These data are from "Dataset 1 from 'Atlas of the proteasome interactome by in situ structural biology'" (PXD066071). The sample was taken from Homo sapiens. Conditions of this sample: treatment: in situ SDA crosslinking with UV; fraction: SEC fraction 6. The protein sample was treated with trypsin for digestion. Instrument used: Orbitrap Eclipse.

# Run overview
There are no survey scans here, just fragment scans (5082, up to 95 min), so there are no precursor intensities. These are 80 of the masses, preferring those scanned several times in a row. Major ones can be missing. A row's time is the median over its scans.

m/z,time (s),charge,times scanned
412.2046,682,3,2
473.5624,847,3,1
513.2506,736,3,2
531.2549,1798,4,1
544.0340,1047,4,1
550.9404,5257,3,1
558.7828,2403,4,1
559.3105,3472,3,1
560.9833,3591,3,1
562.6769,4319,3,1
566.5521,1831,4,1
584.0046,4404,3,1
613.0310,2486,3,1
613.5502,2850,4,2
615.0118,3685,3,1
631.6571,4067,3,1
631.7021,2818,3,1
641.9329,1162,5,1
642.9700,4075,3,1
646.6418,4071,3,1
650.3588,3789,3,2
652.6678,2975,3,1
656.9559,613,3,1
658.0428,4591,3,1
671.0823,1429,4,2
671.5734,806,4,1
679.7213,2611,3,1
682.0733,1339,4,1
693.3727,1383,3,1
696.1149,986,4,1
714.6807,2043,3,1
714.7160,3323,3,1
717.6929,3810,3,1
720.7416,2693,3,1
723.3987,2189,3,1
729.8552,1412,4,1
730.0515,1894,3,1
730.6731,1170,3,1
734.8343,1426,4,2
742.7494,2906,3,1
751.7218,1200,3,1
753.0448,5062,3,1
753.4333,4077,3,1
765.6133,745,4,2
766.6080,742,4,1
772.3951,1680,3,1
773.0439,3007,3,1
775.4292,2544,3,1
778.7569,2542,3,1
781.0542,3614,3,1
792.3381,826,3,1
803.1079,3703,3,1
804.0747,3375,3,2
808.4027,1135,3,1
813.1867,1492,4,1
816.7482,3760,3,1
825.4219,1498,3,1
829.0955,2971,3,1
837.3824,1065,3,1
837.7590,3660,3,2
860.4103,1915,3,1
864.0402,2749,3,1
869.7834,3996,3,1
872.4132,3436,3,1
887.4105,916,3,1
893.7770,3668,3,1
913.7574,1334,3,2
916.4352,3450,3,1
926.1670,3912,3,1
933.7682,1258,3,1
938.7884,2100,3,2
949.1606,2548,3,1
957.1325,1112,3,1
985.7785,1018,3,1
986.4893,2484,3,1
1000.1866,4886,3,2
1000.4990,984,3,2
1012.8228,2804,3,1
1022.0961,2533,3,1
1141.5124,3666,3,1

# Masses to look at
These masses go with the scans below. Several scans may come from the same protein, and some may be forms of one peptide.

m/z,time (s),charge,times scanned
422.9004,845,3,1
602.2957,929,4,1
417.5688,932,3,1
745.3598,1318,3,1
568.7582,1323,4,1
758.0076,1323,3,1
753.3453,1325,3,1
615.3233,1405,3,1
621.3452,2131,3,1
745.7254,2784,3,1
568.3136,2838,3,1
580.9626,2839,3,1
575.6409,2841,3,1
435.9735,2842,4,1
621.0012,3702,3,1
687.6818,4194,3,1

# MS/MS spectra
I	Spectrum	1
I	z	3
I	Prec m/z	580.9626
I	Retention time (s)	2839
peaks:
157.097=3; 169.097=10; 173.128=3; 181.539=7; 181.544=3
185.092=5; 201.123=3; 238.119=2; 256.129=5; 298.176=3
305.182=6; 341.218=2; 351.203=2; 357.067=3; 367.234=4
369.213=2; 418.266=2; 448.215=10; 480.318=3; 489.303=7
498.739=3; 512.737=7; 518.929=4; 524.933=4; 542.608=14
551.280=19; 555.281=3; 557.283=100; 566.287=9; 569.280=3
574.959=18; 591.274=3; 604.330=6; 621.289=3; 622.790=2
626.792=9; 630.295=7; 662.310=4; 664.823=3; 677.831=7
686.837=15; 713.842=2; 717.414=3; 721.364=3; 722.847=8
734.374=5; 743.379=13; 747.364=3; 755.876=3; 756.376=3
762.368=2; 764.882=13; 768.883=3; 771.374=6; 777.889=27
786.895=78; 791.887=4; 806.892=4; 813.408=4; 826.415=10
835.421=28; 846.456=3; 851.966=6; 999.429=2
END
Fragment ions: y(3)+ +GTK 305.18, y(4)+ +I 418.27, y(5)+ +A 489.30, y(6)+ +D 604.33, y(7)+ +L 717.41, y(8)+ +E 846.46, y(9)+ +D[Cation:Ca] 999.43, y(11)++ +FI 630.30, y(12)++ +I 686.84, y(13)++ +I 743.38, y(14)++ +S 786.90, y(14)+++ 524.93, y(15)++ +P 835.42, y(15)+++ 557.28, b(2)+ +AP 169.10, b(3)+ +S 256.13, b(4)+ +I 369.21, y(4)-NH3++ 201.12, y(11)-H2O++ 621.29, y(12)-H2O++ 677.83, y(13)-H2O++ 734.37, y(14)-H2O++ 777.89, y(15)-H2O++ 826.42, b(3)-H2O+ 238.12, b(4)-H2O+ 351.20, a(4)+ 341.22, p-H2O+++ 574.96, int(PS-CO) 157.10, int(PS) 185.09, int(PSI) 298.18
Leading candidate: APSIIFIDELDAIGTK plus a calcium ion in place of two protons (+37.947 Da), site not determined
Confidence: fairly confident

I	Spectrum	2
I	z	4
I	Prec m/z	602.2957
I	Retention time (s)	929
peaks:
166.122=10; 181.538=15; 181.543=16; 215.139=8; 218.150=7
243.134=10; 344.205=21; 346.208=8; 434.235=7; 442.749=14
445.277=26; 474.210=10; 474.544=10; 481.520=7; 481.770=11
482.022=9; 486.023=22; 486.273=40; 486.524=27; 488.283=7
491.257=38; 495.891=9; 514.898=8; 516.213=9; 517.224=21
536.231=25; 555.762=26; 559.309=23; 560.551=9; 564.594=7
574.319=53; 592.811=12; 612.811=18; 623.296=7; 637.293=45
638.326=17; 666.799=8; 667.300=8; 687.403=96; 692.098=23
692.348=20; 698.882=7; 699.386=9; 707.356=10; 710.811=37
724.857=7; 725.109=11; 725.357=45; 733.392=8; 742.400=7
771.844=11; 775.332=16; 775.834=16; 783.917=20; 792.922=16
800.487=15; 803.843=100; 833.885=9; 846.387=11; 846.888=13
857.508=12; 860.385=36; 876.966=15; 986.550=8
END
Fragment ions: y(2)+ +AK 218.15, y(3)+ +Q 346.21, y(4)+ +V 445.28, y(5)+ +E 574.32, y(6)+ +L 687.40, y(6)++ 344.21, y(7)+ +I 800.49, y(8)+ +G 857.51, y(9)+ +E 986.55, b(10)++ 555.76, b(11)++ +Y 637.29, b(12)++ +M[Oxidation] 710.81, b(12)+++ 474.21, b(13)++ +E 775.33, b(13)+++ 517.22, b(14)++ +G 803.84, b(14)+++ 536.23, b(15)++ +I 860.39, int(LT) 215.14, int(EL) 243.13, b(12)+++ iso1 474.54, b(13)++ iso1 775.83
Leading candidate: RGATELTHEDYM[Oxidation]EGILEVQAK
Confidence: confident

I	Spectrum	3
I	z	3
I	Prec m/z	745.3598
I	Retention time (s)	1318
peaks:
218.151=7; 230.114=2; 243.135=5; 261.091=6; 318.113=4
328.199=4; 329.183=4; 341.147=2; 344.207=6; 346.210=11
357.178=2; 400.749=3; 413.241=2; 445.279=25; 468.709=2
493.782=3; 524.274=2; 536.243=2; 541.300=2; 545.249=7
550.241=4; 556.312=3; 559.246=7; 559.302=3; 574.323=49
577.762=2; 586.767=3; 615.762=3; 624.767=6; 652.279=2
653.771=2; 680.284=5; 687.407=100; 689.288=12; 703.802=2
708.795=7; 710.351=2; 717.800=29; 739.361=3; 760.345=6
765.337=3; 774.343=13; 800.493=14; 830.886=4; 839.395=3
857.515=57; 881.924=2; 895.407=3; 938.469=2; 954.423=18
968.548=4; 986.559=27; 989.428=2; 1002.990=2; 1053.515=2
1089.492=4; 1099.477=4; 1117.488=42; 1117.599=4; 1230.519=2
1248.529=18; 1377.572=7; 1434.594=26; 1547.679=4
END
Relative to scan 2, this peptide measures about 172.10 Da lighter. The peaks in common include scan 2's y(3)+, y(4)+, y(5)+, y(6)+, y(6)++, y(7)+, y(8)+ and y(9)+. Moved by the same mass, divided by the ion's charge: scan 2's b(12)++ to 624.77 (b(11)++ here), b(13)++ to 689.29 (b(12)++ here), b(14)++ to 717.80 (b(13)++ here), b(15)++ to 774.34 (b(14)++ here).
Fragment ions: y(2)+ +AK 218.15, y(3)+ +Q 346.21, y(4)+ +V 445.28, y(5)+ +E 574.32, y(6)+ +L 687.41, y(6)++ 344.21, y(7)+ +I 800.49, y(7)++ 400.75, y(8)+ +G 857.52, y(9)+ +E 986.56, y(9)++ 493.78, y(10)+ +M 1117.60, y(10)++ 559.30, y(15)++ 881.92, y(16)++ +L 938.47, y(17)++ +E 1002.99, y(18)++ +T 1053.52, b(3)+ +GAT 230.11, b(7)+ 710.35, b(8)+ +E 839.40, b(9)+ +D 954.42, b(10)+ +Y 1117.49, b(10)++ 559.25, b(11)+ +M 1248.53, b(11)++ 624.77, b(12)+ +E 1377.57, b(12)++ 689.29, b(13)+ +G 1434.59, b(13)++ 717.80, b(14)+ +I 1547.68, b(14)++ 774.34, b(15)++ +L 830.89, b(16)++ +E 895.41, y(3)-H2O+ 328.20, y(3)-NH3+ 329.18, y(5)-H2O+ 556.31, y(9)-H2O+ 968.55, b(4)-H2O+ 341.15, b(9)-H2O++ 468.71, b(10)-H2O+ 1099.48, b(10)-H2O++ 550.24, b(11)-H2O+ 1230.52, b(11)-H2O++ 615.76, b(12)-H2O++ 680.28, b(13)-H2O++ 708.80, b(14)-H2O++ 765.34, a(10)+ 1089.49, p-H2O+++ 739.36, int(EL) 243.14, int(ME) 261.09, int(MEG) 318.11, int(EVQ) 357.18, int(EGIL) 413.24
Leading candidate: GATELTHEDYMEGILEVQAK
Confidence: confident

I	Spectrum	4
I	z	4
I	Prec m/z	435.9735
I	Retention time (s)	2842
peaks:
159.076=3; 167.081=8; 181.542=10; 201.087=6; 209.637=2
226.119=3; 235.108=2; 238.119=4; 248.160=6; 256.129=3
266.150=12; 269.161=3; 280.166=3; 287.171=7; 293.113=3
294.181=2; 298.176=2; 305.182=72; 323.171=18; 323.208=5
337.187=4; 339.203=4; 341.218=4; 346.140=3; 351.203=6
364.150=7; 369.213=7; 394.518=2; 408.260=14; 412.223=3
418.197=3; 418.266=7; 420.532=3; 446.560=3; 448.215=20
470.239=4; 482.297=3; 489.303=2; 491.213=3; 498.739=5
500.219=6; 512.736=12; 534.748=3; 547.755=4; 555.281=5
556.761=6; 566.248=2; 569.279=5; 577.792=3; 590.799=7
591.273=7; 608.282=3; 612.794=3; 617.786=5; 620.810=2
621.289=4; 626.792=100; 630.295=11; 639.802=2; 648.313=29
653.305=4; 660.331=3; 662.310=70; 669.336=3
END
Same neutral mass as scan 1, at another charge and at about the same time. Recurring here: that scan's b(3)+, b(4)+, y(3)+, y(4)+, y(5)+ and y(11)++.
Fragment ions: y(2)+ +TK 248.16, y(3)+ +G 305.18, y(4)+ +I 418.27, y(4)++ 209.64, y(5)+ +A 489.30, y(9)++ 500.22, y(10)++ +I 556.76, y(11)++ +F 630.30, b(3)+ +APS 256.13, b(4)+ +I 369.21, b(5)+ +I 482.30, y(3)-H2O+ 287.17, y(9)-H2O++ 491.21, y(10)-H2O++ 547.76, y(11)-H2O++ 621.29, b(3)-H2O+ 238.12, b(4)-H2O+ 351.20, a(4)+ 341.22, int(PSI-H2O) 280.17, int(PSI) 298.18
Leading candidate: APSIIFIDELDAIGTK, carrying a calcium ion in place of two protons (+37.947 Da) at an undetermined site
Confidence: fairly confident

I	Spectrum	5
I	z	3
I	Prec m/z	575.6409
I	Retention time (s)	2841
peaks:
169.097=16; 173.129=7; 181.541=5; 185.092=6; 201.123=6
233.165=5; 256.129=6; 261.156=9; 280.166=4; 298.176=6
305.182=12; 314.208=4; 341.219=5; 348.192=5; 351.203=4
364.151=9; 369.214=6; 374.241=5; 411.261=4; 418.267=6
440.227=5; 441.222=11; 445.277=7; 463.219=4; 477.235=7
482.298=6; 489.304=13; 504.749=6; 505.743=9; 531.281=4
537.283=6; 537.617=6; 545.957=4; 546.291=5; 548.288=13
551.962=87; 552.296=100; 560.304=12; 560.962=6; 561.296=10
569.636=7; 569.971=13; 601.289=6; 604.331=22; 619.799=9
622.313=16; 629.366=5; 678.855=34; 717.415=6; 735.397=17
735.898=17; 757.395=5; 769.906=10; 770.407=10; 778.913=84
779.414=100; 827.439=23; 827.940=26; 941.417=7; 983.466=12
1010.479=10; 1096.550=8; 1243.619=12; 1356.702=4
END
Compared with scan 4, this peptide measures about 15.96 Da lighter. The peaks in common include scan 4's b(3)+, b(4)+, b(5)+, y(3)+, y(4)+ and y(5)+. Shifted by that mass, divided by the ion's charge: scan 4's y(11)++ to 622.31.
Fragment ions: y(3)+ +GTK 305.18, y(4)+ +I 418.27, y(5)+ +A 489.30, y(6)+ +D 604.33, y(7)+ +L 717.42, y(9)+ +D[Cation:Na]E 983.47, y(10)+ +I 1096.55, y(11)+ +F 1243.62, y(11)++ 622.31, y(12)+ +I 1356.70, y(12)++ 678.86, y(13)++ +I 735.40, y(14)++ +S 778.91, y(15)++ +P 827.44, y(15)+++ 551.96, b(2)+ +AP 169.10, b(3)+ +S 256.13, b(4)+ +I 369.21, b(5)+ +I 482.30, b(6)+ +F 629.37, y(4)-NH3++ 201.12, y(14)-H2O++ 769.91, y(14)-NH3++ 770.41, b(4)-H2O+ 351.20, a(4)+ 341.22, p-H2O+++ 569.64, p-NH3+++ 569.97, int(PSI-H2O) 280.17, int(PSI) 298.18, int(SII) 314.21, int(PSII) 411.26, y(15)+++ iso1 552.30, y(13)++ iso1 735.90, y(14)++ iso1 779.41, y(15)++ iso1 827.94
Leading candidate: APSIIFIDELDAIGTK, carrying a sodium ion in place of a proton (+21.982 Da) at an undetermined site
Confidence: fairly confident

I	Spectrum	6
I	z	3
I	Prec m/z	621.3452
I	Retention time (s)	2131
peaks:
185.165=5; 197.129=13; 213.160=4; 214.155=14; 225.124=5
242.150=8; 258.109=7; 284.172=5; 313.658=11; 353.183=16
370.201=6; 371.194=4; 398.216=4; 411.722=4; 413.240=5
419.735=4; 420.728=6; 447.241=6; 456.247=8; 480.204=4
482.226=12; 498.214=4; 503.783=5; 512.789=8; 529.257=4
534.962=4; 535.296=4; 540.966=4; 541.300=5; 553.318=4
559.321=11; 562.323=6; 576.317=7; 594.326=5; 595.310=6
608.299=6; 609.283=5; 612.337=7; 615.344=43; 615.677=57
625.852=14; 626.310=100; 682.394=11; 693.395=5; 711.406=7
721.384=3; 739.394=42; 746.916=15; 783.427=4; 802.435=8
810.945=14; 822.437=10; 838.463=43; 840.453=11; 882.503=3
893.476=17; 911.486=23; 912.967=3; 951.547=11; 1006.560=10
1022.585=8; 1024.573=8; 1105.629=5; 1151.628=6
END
Fragment ions: y(2)+ +HK 284.17, y(3)+ +N 398.22, y(4)+ +M 529.26, y(5)+ +P 626.31, y(5)++ 313.66, y(6)+ +L 739.39, y(6)++ 370.20, y(7)+ +V 838.46, y(7)++ 419.74, y(8)+ +I 951.55, y(9)+ +A 1022.59, y(10)+ +E 1151.63, y(10)++ 576.32, y(11)++ +V 625.85, y(12)++ +L 682.39, y(13)++ +E 746.92, y(14)++ +Q 810.95, y(14)+++ 540.97, b(2)+ +QI 242.15, b(5)+ +QEL 612.34, b(6)+ +V 711.41, b(7)+ +E 840.45, b(8)+ +A 911.49, b(9)+ +I 1024.57, y(5)-NH3+ 609.28, y(14)-NH3++ 802.44, b(2)-NH3+ 225.12, b(3)-NH3+ 353.18, b(4)-NH3+ 482.23, b(5)-H2O+ 594.33, b(5)-NH3+ 595.31, b(6)-H2O+ 693.40, b(7)-H2O+ 822.44, b(8)-H2O+ 893.48, b(9)-H2O+ 1006.56, b(10)-H2O+ 1105.63, a(2)+ 214.16, p-H2O+++ 615.34, p-NH3+++ 615.68, int(LV-CO) 185.17, int(LV) 213.16, int(QE) 258.11, int(IQE) 371.19, int(LVEA) 413.24, int(PMNH) 480.20, y(14)+++ iso1 541.30
Leading candidate: QIQELVEAIVLPMNHK
Confidence: confident

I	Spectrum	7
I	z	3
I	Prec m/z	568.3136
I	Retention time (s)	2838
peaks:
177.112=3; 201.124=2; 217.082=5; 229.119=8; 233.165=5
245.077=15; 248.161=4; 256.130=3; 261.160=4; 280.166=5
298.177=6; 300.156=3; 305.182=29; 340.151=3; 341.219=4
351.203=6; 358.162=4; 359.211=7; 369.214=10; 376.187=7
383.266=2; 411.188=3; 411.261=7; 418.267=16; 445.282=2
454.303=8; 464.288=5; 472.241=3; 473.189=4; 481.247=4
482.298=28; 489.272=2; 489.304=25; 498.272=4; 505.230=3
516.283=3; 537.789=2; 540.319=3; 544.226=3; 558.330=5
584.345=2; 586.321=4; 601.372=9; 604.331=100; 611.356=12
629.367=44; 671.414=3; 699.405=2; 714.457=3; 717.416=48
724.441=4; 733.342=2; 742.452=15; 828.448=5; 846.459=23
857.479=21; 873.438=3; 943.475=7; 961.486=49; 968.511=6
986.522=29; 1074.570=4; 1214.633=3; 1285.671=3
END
Against scan 5, the neutral mass is about 21.98 Da lighter. The peaks in common include that scan's b(4)+, b(5)+, b(6)+, y(3)+, y(4)+, y(5)+, y(6)+ and y(7)+. Shifted by that mass: scan 5's y(9)+ to 961.49, y(10)+ to 1074.57.
Fragment ions: y(2)+ +TK 248.16, y(3)+ +G 305.18, y(4)+ +I 418.27, y(5)+ +A 489.30, y(6)+ +D 604.33, y(7)+ +L 717.42, y(7)++ 359.21, y(8)+ +E 846.46, y(9)+ +D 961.49, y(9)++ 481.25, y(10)+ +I 1074.57, y(10)++ 537.79, b(3)+ +APS 256.13, b(4)+ +I 369.21, b(5)+ +I 482.30, b(6)+ +F 629.37, b(7)+ +I 742.45, b(8)+ +D 857.48, b(9)+ +E 986.52, b(11)+ +LD 1214.63, b(12)+ +A 1285.67, y(4)-NH3++ 201.12, y(6)-H2O+ 586.32, y(7)-H2O+ 699.41, y(8)-H2O+ 828.45, y(9)-H2O+ 943.48, y(9)-H2O++ 472.24, b(4)-H2O+ 351.20, b(5)-H2O+ 464.29, b(6)-H2O+ 611.36, b(7)-H2O+ 724.44, b(9)-H2O+ 968.51, a(4)+ 341.22, a(5)+ 454.30, a(6)+ 601.37, a(7)+ 714.46, int(DE-CO) 217.08, int(ID) 229.12, int(IF-CO) 233.17, int(DE) 245.08, int(IF) 261.16, int(PSI-H2O) 280.17, int(PSI) 298.18, int(LDA) 300.16, int(IDE-H2O) 340.15, int(IDE) 358.16, int(FID) 376.19, int(PSII) 411.26, int(DELD) 473.19, int(IFID) 489.27, int(FIDE) 505.23, int(PSIIF) 558.33, int(PSIIFI) 671.41
Leading candidate: APSIIFIDELDAIGTK
Confidence: confident

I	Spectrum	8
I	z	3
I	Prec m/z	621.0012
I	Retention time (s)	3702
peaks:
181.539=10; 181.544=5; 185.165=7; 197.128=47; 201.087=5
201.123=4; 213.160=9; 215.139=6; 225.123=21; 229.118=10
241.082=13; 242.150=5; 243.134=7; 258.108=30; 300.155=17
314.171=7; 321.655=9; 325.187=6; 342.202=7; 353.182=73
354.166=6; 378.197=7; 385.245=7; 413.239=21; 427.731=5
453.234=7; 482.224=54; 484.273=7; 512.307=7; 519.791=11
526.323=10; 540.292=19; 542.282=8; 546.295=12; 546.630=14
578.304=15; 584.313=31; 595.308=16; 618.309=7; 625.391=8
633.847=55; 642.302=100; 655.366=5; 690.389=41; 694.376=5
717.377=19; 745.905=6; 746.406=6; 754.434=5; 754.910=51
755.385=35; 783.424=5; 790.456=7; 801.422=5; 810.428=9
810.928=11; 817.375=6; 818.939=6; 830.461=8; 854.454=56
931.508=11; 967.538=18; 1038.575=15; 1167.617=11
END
Fragment ions: y(5)+ 642.30, y(5)++ 321.66, y(6)+ +L 755.39, y(6)++ 378.20, y(7)+ +V 854.45, y(7)++ 427.73, y(8)+ +I 967.54, y(8)++ 484.27, y(9)+ +A 1038.58, y(9)++ 519.79, y(10)+ +E 1167.62, y(10)++ 584.31, y(11)++ +V 633.85, y(12)++ +L 690.39, y(13)++ +E 754.91, y(14)++ +Q 818.94, y(14)+++ 546.30, b(2)+ +[Gln->pyro-Glu]-QI 225.12, b(3)+ +Q 353.18, b(4)+ +E 482.22, b(5)+ +L 595.31, b(6)+ +V 694.38, y(5)-CH4SO+ 578.30, y(7)-CH4SO+ 790.46, y(13)-H2O++ 745.91, y(14)-NH3++ 810.43, a(2)+ 197.13, a(3)+ 325.19, int(LV-CO) 185.17, int(EA) 201.09, int(VE-CO) 201.12, int(LV) 213.16, int(EL-CO) 215.14, int(VE) 229.12, int(IQ) 242.15, int(EL) 243.13, int(QE) 258.11, int(VEA) 300.16, int(EAI) 314.17, int(ELV) 342.20, int(LVEA) 413.24, y(14)+++ iso1 546.63, y(13)-H2O++ iso1 746.41, y(14)-NH3++ iso1 810.93
Leading candidate: [Gln->pyro-Glu]-QIQELVEAIVLPM[Oxidation]NHK
Confidence: confident

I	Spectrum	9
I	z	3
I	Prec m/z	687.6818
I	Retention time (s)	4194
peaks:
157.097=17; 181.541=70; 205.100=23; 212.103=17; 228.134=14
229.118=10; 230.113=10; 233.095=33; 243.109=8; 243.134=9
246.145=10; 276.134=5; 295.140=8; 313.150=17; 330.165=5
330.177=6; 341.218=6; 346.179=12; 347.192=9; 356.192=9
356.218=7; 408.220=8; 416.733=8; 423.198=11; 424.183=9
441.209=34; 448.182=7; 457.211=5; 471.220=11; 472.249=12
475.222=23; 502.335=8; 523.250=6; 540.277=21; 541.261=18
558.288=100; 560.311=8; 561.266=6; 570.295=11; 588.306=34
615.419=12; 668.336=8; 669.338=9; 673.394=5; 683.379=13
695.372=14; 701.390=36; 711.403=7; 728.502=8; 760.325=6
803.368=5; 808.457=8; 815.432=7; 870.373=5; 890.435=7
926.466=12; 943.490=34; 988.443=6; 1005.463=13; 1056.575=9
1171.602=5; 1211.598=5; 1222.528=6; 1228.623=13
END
Fragment ions: y(2)+ +QV 246.15, y(3)+ +T 347.19, y(5)+ +PN 558.29, y(8)+ +GFQ 890.44, y(9)+ +D 1005.46, b(2)+ +TM 233.10, b(3)+ +L 346.18, b(4)+ +E 475.22, b(5)+ +L 588.31, b(6)+ +L 701.39, b(7)+ +N 815.43, b(8)+ +Q 943.49, b(9)+ +L 1056.58, b(10)+ +D 1171.60, b(11)+ +G 1228.62, y(2)-H2O+ 228.13, y(2)-NH3+ 229.12, y(3)-NH3+ 330.17, y(5)-H2O+ 540.28, y(5)-NH3+ 541.26, y(6)-H2O+ 668.34, y(9)-NH3+ 988.44, b(4)-H2O+ 457.21, b(5)-H2O+ 570.30, b(6)-H2O+ 683.38, b(8)-NH3+ 926.47, b(11)-NH3+ 1211.60, a(2)+ 205.10, a(5)+ 560.31, a(6)+ 673.39, int(PN) 212.10, int(TQ) 230.11, int(NQ) 243.11, int(LE) 243.13, int(FQ) 276.13, int(PNT-H2O) 295.14, int(PNT) 313.15, int(LLN) 341.22, int(LNQ) 356.19, int(LEL) 356.22, int(QPNT) 441.21, int(DGFQ) 448.18, int(NQLD) 471.22
Leading candidate: TMLELLNQLDGFQPNTQV
Confidence: confident

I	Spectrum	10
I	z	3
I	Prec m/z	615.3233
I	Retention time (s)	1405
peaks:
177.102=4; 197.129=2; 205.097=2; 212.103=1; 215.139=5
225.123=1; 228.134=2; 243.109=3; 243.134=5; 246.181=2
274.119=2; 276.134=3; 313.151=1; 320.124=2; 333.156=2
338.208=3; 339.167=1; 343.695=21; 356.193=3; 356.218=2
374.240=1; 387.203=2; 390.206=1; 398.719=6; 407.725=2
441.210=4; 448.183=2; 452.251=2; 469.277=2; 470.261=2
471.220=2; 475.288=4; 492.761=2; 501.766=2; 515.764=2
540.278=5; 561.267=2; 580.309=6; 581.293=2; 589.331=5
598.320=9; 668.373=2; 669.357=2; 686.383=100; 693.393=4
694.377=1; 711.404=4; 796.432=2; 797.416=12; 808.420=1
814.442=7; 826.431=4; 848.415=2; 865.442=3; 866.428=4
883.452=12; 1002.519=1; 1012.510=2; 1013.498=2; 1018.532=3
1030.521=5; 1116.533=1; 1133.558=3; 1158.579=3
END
Fragment ions: y(2)+ +VK 246.18, y(3)+ +Q 374.24, y(4)+ +T 475.29, y(5)+ +N 589.33, y(6)+ +P 686.38, y(6)++ 343.70, y(7)+ +Q 814.44, y(7)++ 407.73, y(9)+ +GF 1018.53, y(10)+ +D 1133.56, b(2)+ +EL 243.13, b(3)+ +L 356.22, b(4)+ +N 470.26, b(5)+ +Q 598.32, b(6)+ +L 711.40, b(7)+ +D 826.43, b(8)+ +G 883.45, b(9)+ +F 1030.52, b(10)+ +Q 1158.58, y(6)-H2O+ 668.37, y(6)-NH3+ 669.36, y(7)-H2O+ 796.43, y(7)-NH3+ 797.42, y(7)-H2O++ 398.72, y(10)-NH3+ 1116.53, b(2)-H2O+ 225.12, b(3)-H2O+ 338.21, b(4)-H2O+ 452.25, b(5)-H2O+ 580.31, b(5)-NH3+ 581.29, b(6)-H2O+ 693.39, b(6)-NH3+ 694.38, b(7)-H2O+ 808.42, b(8)-H2O+ 865.44, b(8)-NH3+ 866.43, b(9)-H2O+ 1012.51, b(9)-NH3+ 1013.50, a(2)+ 215.14, int(GF-CO) 177.10, int(GF) 205.10, int(PN) 212.10, int(LN) 228.13, int(NQ) 243.11, int(FQ) 276.13, int(PNT) 313.15, int(DGF) 320.12, int(GFQ) 333.16, int(LNQ) 356.19, int(QPNT) 441.21, int(DGFQ) 448.18, int(LLNQ) 469.28, int(NQLD) 471.22, int(PNTQV) 540.28
Leading candidate: ELLNQLDGFQPNTQVK
Confidence: confident

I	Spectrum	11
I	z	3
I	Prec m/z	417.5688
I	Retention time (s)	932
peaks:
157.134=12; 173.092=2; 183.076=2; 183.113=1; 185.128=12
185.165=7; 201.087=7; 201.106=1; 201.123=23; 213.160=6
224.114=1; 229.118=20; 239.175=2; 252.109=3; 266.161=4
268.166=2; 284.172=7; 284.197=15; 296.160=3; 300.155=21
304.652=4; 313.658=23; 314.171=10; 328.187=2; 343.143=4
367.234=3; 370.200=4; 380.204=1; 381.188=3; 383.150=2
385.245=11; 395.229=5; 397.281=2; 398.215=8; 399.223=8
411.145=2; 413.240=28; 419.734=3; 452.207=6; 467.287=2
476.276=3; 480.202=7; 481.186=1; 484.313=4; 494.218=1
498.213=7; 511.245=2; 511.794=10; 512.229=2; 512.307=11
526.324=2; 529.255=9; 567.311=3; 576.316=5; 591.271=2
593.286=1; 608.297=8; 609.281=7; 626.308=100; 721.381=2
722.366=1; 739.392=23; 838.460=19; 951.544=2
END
Against scan 6, this peptide measures about 611.33 Da lighter. The peaks in common include scan 6's y(5)+, y(5)++, y(6)+, y(6)++, y(7)+, y(7)++, y(8)+ and y(10)++. Moved by the same mass: scan 6's b(7)+ to 229.12 (b(2)+ here), b(8)+ to 300.16 (b(3)+ here), b(9)+ to 413.24 (b(4)+ here).
Fragment ions: y(2)+ +HK 284.17, y(3)+ +N 398.22, y(4)+ +M 529.26, y(5)+ +P 626.31, y(5)++ 313.66, y(6)+ +L 739.39, y(6)++ 370.20, y(7)+ +V 838.46, y(7)++ 419.73, y(8)+ +I 951.54, y(8)++ 476.28, y(9)++ +A 511.79, y(10)++ +E 576.32, b(2)+ +VE 229.12, b(3)+ +A 300.16, b(4)+ +I 413.24, b(5)+ +V 512.31, y(2)-H2O+ 266.16, y(3)-H2O+ 380.20, y(3)-NH3+ 381.19, y(4)-H2O+ 511.25, y(4)-NH3+ 512.23, y(5)-NH3+ 609.28, y(6)-NH3+ 722.37, y(10)-H2O++ 567.31, b(4)-H2O+ 395.23, a(2)+ 201.12, a(4)+ 385.25, a(5)+ 484.31, int(AI-CO) 157.13, int(EA-CO) 173.09, int(EA-H2O) 183.08, int(AI) 185.13, int(IV-CO) 185.17, int(EA) 201.09, int(IV) 213.16, int(NH-CO) 224.11, int(NH) 252.11, int(AIV) 284.20, int(EAI-H2O) 296.16, int(EAI) 314.17, int(PMN) 343.14, int(MNH) 383.15, int(AIVL) 397.28, int(PMNH) 480.20
Leading candidate: VEAIVLPMNHK
Confidence: confident

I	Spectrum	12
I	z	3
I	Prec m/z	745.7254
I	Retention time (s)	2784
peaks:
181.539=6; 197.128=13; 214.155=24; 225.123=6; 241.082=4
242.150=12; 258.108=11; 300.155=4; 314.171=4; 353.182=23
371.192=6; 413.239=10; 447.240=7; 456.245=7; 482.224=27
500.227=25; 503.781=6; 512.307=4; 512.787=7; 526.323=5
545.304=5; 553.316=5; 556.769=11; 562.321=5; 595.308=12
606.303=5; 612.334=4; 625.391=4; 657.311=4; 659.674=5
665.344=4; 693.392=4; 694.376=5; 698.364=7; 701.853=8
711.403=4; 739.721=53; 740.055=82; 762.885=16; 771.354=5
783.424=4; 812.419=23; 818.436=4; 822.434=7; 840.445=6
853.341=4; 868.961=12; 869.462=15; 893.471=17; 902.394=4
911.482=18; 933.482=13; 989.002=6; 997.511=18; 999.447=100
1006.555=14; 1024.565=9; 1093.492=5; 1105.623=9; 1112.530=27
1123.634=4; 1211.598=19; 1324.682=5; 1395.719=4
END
Relative to scan 6, the neutral mass is about 373.14 Da heavier. Recurring here: that scan's b(2)+, b(5)+, b(6)+, b(7)+, b(8)+ and b(9)+. Moved by the same mass, divided by the ion's charge: scan 6's y(4)+ to 902.39 (y(6)+ here), y(5)+ to 999.45 (y(7)+ here), y(5)++ to 500.23 (y(7)++ here), y(6)+ to 1112.53 (y(8)+ here), y(6)++ to 556.77 (y(8)++ here).
Fragment ions: y(6)+ 902.39, y(7)+ +P 999.45, y(7)++ 500.23, y(8)+ +L 1112.53, y(8)++ 556.77, y(9)+ +V 1211.60, y(9)++ 606.30, y(10)+ +I 1324.68, y(11)+ +A 1395.72, y(11)++ 698.36, y(12)++ +E 762.89, y(13)++ +V 812.42, y(14)++ +L 868.96, y(15)++ +E 933.48, y(16)++ +Q 997.51, y(16)+++ 665.34, b(2)+ +QI 242.15, b(5)+ +QEL 612.33, b(6)+ +V 711.40, b(7)+ +E 840.45, b(8)+ +A 911.48, b(9)+ +I 1024.57, b(10)+ +V 1123.63, y(16)-NH3++ 989.00, b(2)-NH3+ 225.12, b(3)-NH3+ 353.18, b(4)-NH3+ 482.22, b(5)-NH3+ 595.31, b(6)-H2O+ 693.39, b(6)-NH3+ 694.38, b(7)-H2O+ 822.43, b(8)-H2O+ 893.47, b(9)-H2O+ 1006.56, b(10)-H2O+ 1105.62, a(2)+ 214.16, p-H2O+++ 739.72, p-NH3+++ 740.06, int(QE) 258.11, int(VEA) 300.16, int(EAI) 314.17, int(IQE) 371.19, int(LVEA) 413.24, int(PM[Oxidation]NHK[Succinyl]E) 853.34, y(14)++ iso1 869.46
Leading candidate: QIQELVEAIVLPM[Oxidation]NHK[Succinyl]EK
Confidence: leaning
Other candidates: QIQELVEAIVLPMNH[Oxidation]K[Succinyl]EK [doubtful]; QIQELVEAIVLPM[Oxidation]NHKEK[Succinyl] [doubtful]

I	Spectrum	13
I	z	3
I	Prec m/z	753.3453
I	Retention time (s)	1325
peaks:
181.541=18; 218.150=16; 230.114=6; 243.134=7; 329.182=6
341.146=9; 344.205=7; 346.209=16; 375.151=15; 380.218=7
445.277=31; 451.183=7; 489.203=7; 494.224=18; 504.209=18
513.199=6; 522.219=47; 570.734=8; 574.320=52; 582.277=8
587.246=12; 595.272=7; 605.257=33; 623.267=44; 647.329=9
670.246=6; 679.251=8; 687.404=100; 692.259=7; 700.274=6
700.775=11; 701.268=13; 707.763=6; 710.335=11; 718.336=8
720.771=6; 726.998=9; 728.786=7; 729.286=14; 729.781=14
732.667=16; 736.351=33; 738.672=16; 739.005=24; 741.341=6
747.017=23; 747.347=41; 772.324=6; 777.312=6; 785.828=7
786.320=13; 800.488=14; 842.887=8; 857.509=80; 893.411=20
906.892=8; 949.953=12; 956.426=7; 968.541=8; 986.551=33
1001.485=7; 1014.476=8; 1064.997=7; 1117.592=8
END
Compared with scan 3, the neutral mass is about 23.96 Da heavier. Recurring here: scan 3's y(4)+, y(5)+, y(6)+, y(6)++, y(7)+, y(8)+, y(9)+ and y(10)+. Shifted by that mass, divided by the ion's charge: scan 3's b(12)++ to 701.27, b(13)++ to 729.78, b(14)++ to 786.32.
Fragment ions: y(2)+ +AK 218.15, y(3)+ +Q 346.21, y(4)+ +V 445.28, y(5)+ +E 574.32, y(6)+ +L 687.40, y(6)++ 344.21, y(7)+ +I 800.49, y(8)+ +G 857.51, y(9)+ +E 986.55, y(10)+ +M 1117.59, b(3)+ +GAT 230.11, b(12)++ 701.27, b(13)++ +G 729.78, b(14)++ +I 786.32, y(3)-NH3+ 329.18, y(9)-H2O+ 968.54, b(4)-H2O+ 341.15, b(12)-H2O++ 692.26, b(13)-H2O++ 720.77, b(14)-H2O++ 777.31, p-H2O+++ 747.35, int(EL) 243.13
Leading candidate: GATELTHEDYMEGILEVQAK, carrying an aluminium ion in place of three protons (+23.958 Da) at an undetermined site
Confidence: fairly confident

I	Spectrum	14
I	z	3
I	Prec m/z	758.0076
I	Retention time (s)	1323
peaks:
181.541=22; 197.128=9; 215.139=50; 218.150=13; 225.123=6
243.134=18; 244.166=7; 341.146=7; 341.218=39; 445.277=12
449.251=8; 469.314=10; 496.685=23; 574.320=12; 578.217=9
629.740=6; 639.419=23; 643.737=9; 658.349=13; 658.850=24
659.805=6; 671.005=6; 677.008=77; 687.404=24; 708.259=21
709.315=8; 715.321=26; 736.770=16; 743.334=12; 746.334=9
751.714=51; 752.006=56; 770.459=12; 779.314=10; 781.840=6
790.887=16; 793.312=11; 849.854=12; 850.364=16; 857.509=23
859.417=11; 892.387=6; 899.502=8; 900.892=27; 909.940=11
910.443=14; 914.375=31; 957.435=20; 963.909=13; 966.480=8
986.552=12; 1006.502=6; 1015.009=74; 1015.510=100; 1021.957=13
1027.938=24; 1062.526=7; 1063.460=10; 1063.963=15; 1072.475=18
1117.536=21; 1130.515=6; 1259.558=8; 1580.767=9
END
Against scan 3, this peptide measures about 37.94 Da heavier. The peaks in common include that scan's y(2)+, y(4)+, y(5)+, y(6)+, y(8)+ and y(9)+. Shifted by that mass, divided by the ion's charge: that scan's b(10)++ to 578.22, b(11)++ to 643.74, b(12)++ to 708.26, b(13)++ to 736.77, b(14)++ to 793.31.
Fragment ions: y(2)+ +AK 218.15, y(4)+ +VQ 445.28, y(5)+ +E 574.32, y(6)+ +L 687.40, y(8)+ +GI 857.51, y(9)+ +E 986.55, y(13)++ 781.84, y(14)++ +H 850.36, y(15)++ +T 900.89, y(16)++ +L 957.44, y(17)++ +E 1021.96, y(18)++ +T 1072.48, y(18)+++ 715.32, b(9)++ 496.69, b(10)++ +Y 578.22, b(11)++ +M 643.74, b(12)++ +E 708.26, b(13)++ +G 736.77, b(14)++ +I 793.31, b(15)++ +L 849.85, b(16)++ +E 914.38, b(17)++ +V 963.91, b(18)++ +Q 1027.94, b(19)++ +A 1063.46, y(15)-NH3++ 892.39, y(18)-NH3++ 1063.96, b(4)-H2O+ 341.15, p-H2O+++ 752.01
Leading candidate: GATELTHEDYMEGILEVQAK with a calcium ion in place of two protons (+37.947 Da); the site is not settled
Confidence: fairly confident

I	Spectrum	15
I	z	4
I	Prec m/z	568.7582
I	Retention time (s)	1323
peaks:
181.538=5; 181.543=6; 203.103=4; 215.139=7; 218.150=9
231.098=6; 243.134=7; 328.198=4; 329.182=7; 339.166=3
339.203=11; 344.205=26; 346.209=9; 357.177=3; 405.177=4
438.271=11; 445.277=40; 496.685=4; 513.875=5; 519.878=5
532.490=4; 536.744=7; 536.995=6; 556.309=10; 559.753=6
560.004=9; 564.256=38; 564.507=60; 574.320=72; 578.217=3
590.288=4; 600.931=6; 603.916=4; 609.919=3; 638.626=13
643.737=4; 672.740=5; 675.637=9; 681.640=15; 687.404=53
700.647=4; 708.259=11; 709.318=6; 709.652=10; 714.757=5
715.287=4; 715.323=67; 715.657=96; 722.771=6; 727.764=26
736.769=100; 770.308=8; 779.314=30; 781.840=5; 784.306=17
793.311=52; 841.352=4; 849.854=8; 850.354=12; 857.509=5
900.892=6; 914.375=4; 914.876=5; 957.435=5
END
The same neutral mass as scan 14, at another charge and at about the same time. Shared peaks include that scan's y(4)+, y(5)+, y(6)+, y(8)+, y(13)++, y(15)++, y(16)++ and y(18)+++.
Fragment ions: y(2)+ +AK 218.15, y(3)+ +Q 346.21, y(4)+ +V 445.28, y(5)+ +E 574.32, y(6)+ +L 687.40, y(6)++ 344.21, y(8)+ +GI 857.51, y(13)++ 781.84, y(15)++ +TH 900.89, y(15)+++ 600.93, y(16)++ +L 957.44, y(16)+++ 638.63, y(17)+++ +E 681.64, y(18)+++ +T 715.32, y(18)++++ 536.74, b(9)++ 496.69, b(10)++ +Y 578.22, b(11)++ +M 643.74, b(12)++ +E 708.26, b(13)++ +G 736.77, b(14)++ +I 793.31, b(15)++ +L 849.85, b(16)++ +E 914.38, y(3)-H2O+ 328.20, y(3)-NH3+ 329.18, y(5)-H2O+ 556.31, b(13)-H2O++ 727.76, b(14)-H2O++ 784.31, p-H2O++++ 564.26, p-NH3++++ 564.51, int(TE-CO) 203.10, int(LT) 215.14, int(TE) 231.10, int(EL) 243.13, int(EVQ-H2O) 339.17, int(EVQ) 357.18, y(18)++++ iso1 537.00, y(18)+++ iso1 715.66, b(15)++ iso1 850.35, b(16)++ iso1 914.88
Leading candidate: GATELTHEDYMEGILEVQAK plus a calcium ion in place of two protons (+37.947 Da), site not determined
Confidence: fairly confident

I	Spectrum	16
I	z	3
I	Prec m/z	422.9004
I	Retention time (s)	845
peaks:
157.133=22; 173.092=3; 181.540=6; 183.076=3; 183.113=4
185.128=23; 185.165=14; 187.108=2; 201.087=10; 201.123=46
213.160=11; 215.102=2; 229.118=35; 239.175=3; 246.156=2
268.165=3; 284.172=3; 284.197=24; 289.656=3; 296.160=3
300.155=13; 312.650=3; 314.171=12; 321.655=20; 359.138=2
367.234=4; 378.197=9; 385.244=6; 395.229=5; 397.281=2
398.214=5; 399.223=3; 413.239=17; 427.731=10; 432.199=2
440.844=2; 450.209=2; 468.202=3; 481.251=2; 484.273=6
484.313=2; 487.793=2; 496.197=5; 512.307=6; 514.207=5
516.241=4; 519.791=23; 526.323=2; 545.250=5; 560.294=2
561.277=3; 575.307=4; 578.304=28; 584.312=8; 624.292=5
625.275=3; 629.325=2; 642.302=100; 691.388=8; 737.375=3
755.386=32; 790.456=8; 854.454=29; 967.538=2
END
Relative to scan 11, this peptide measures about 15.99 Da heavier. Shared peaks include scan 11's b(2)+, b(3)+, b(4)+, b(5)+, y(2)+ and y(3)+. Shifted by that mass, divided by the ion's charge: that scan's y(4)+ to 545.25, y(5)+ to 642.30, y(5)++ to 321.66, y(6)+ to 755.39, y(6)++ to 378.20.
Fragment ions: y(2)+ +HK 284.17, y(3)+ +N 398.21, y(4)+ +M[Oxidation] 545.25, y(5)+ +P 642.30, y(5)++ 321.66, y(6)+ +L 755.39, y(6)++ 378.20, y(7)+ +V 854.45, y(7)++ 427.73, y(8)+ +I 967.54, y(8)++ 484.27, y(9)++ +A 519.79, y(10)++ +E 584.31, b(2)+ +VE 229.12, b(3)+ +A 300.16, b(4)+ +I 413.24, b(5)+ +V 512.31, y(4)-CH4SO+ 481.25, y(5)-CH4SO+ 578.30, y(5)-NH3+ 625.28, y(5)-CH4SO++ 289.66, y(6)-CH4SO+ 691.39, y(7)-CH4SO+ 790.46, y(9)-CH4SO++ 487.79, y(10)-H2O++ 575.31, b(4)-H2O+ 395.23, a(2)+ 201.12, a(4)+ 385.24, a(5)+ 484.31, int(AI-CO) 157.13, int(EA-CO) 173.09, int(EA-H2O) 183.08, int(AI) 185.13, int(IV-CO) 185.17, int(EA) 201.09, int(IV) 213.16, int(AIV) 284.20, int(EAI-H2O) 296.16, int(EAI) 314.17, int(PM[Oxidation]N) 359.14, int(AIVL) 397.28, int(PM[Oxidation]NH) 496.20
Leading candidate: VEAIVLPM[Oxidation]NHK
Confidence: confident

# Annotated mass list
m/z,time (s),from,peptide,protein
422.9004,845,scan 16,VEAIVLPM[Oxidation]NHK,PSMC3
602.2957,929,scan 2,RGATELTHEDYM[Oxidation]EGILEVQAK,PSMC3
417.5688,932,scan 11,VEAIVLPMNHK,PSMC3
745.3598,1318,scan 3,GATELTHEDYMEGILEVQAK,PSMC3
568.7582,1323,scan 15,GATELTHEDYMEGILEVQAK with a calcium ion in place of two protons (+37.947 Da); the site is not settled,PSMC3
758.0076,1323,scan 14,"GATELTHEDYMEGILEVQAK, carrying a calcium ion in place of two protons (+37.947 Da) at an undetermined site",PSMC3
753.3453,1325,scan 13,GATELTHEDYMEGILEVQAK + an aluminium ion in place of three protons (+23.958 Da) (site open),PSMC3
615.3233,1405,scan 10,ELLNQLDGFQPNTQVK,PSMC3
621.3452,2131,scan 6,QIQELVEAIVLPMNHK,PSMC3
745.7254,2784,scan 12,QIQELVEAIVLPM[Oxidation]NHK[Succinyl]EK (site uncertain),PSMC3
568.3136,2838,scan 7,APSIIFIDELDAIGTK,PSMC3
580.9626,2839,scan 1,"APSIIFIDELDAIGTK and a calcium ion in place of two protons (+37.947 Da), position not fixed by the fragments",PSMC3
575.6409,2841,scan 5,APSIIFIDELDAIGTK + a sodium ion in place of a proton (+21.982 Da) (site open),PSMC3
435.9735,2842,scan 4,"APSIIFIDELDAIGTK and a calcium ion in place of two protons (+37.947 Da), position not fixed by the fragments",PSMC3
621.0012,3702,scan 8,[Gln->pyro-Glu]-QIQELVEAIVLPM[Oxidation]NHK,PSMC3
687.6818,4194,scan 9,TMLELLNQLDGFQPNTQV,PSMC3

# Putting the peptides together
- Scans 1, 2, 3, 4, 5, 6, 7, 8, 9, 10, 11, 12, 13, 14, 15 and 16: 8 peptides of 26S proteasome regulatory subunit 6A (PSMC3, P17980). These scans cover residues 194-211, 279-294, 309-327 and 410-430 of its 439 residues.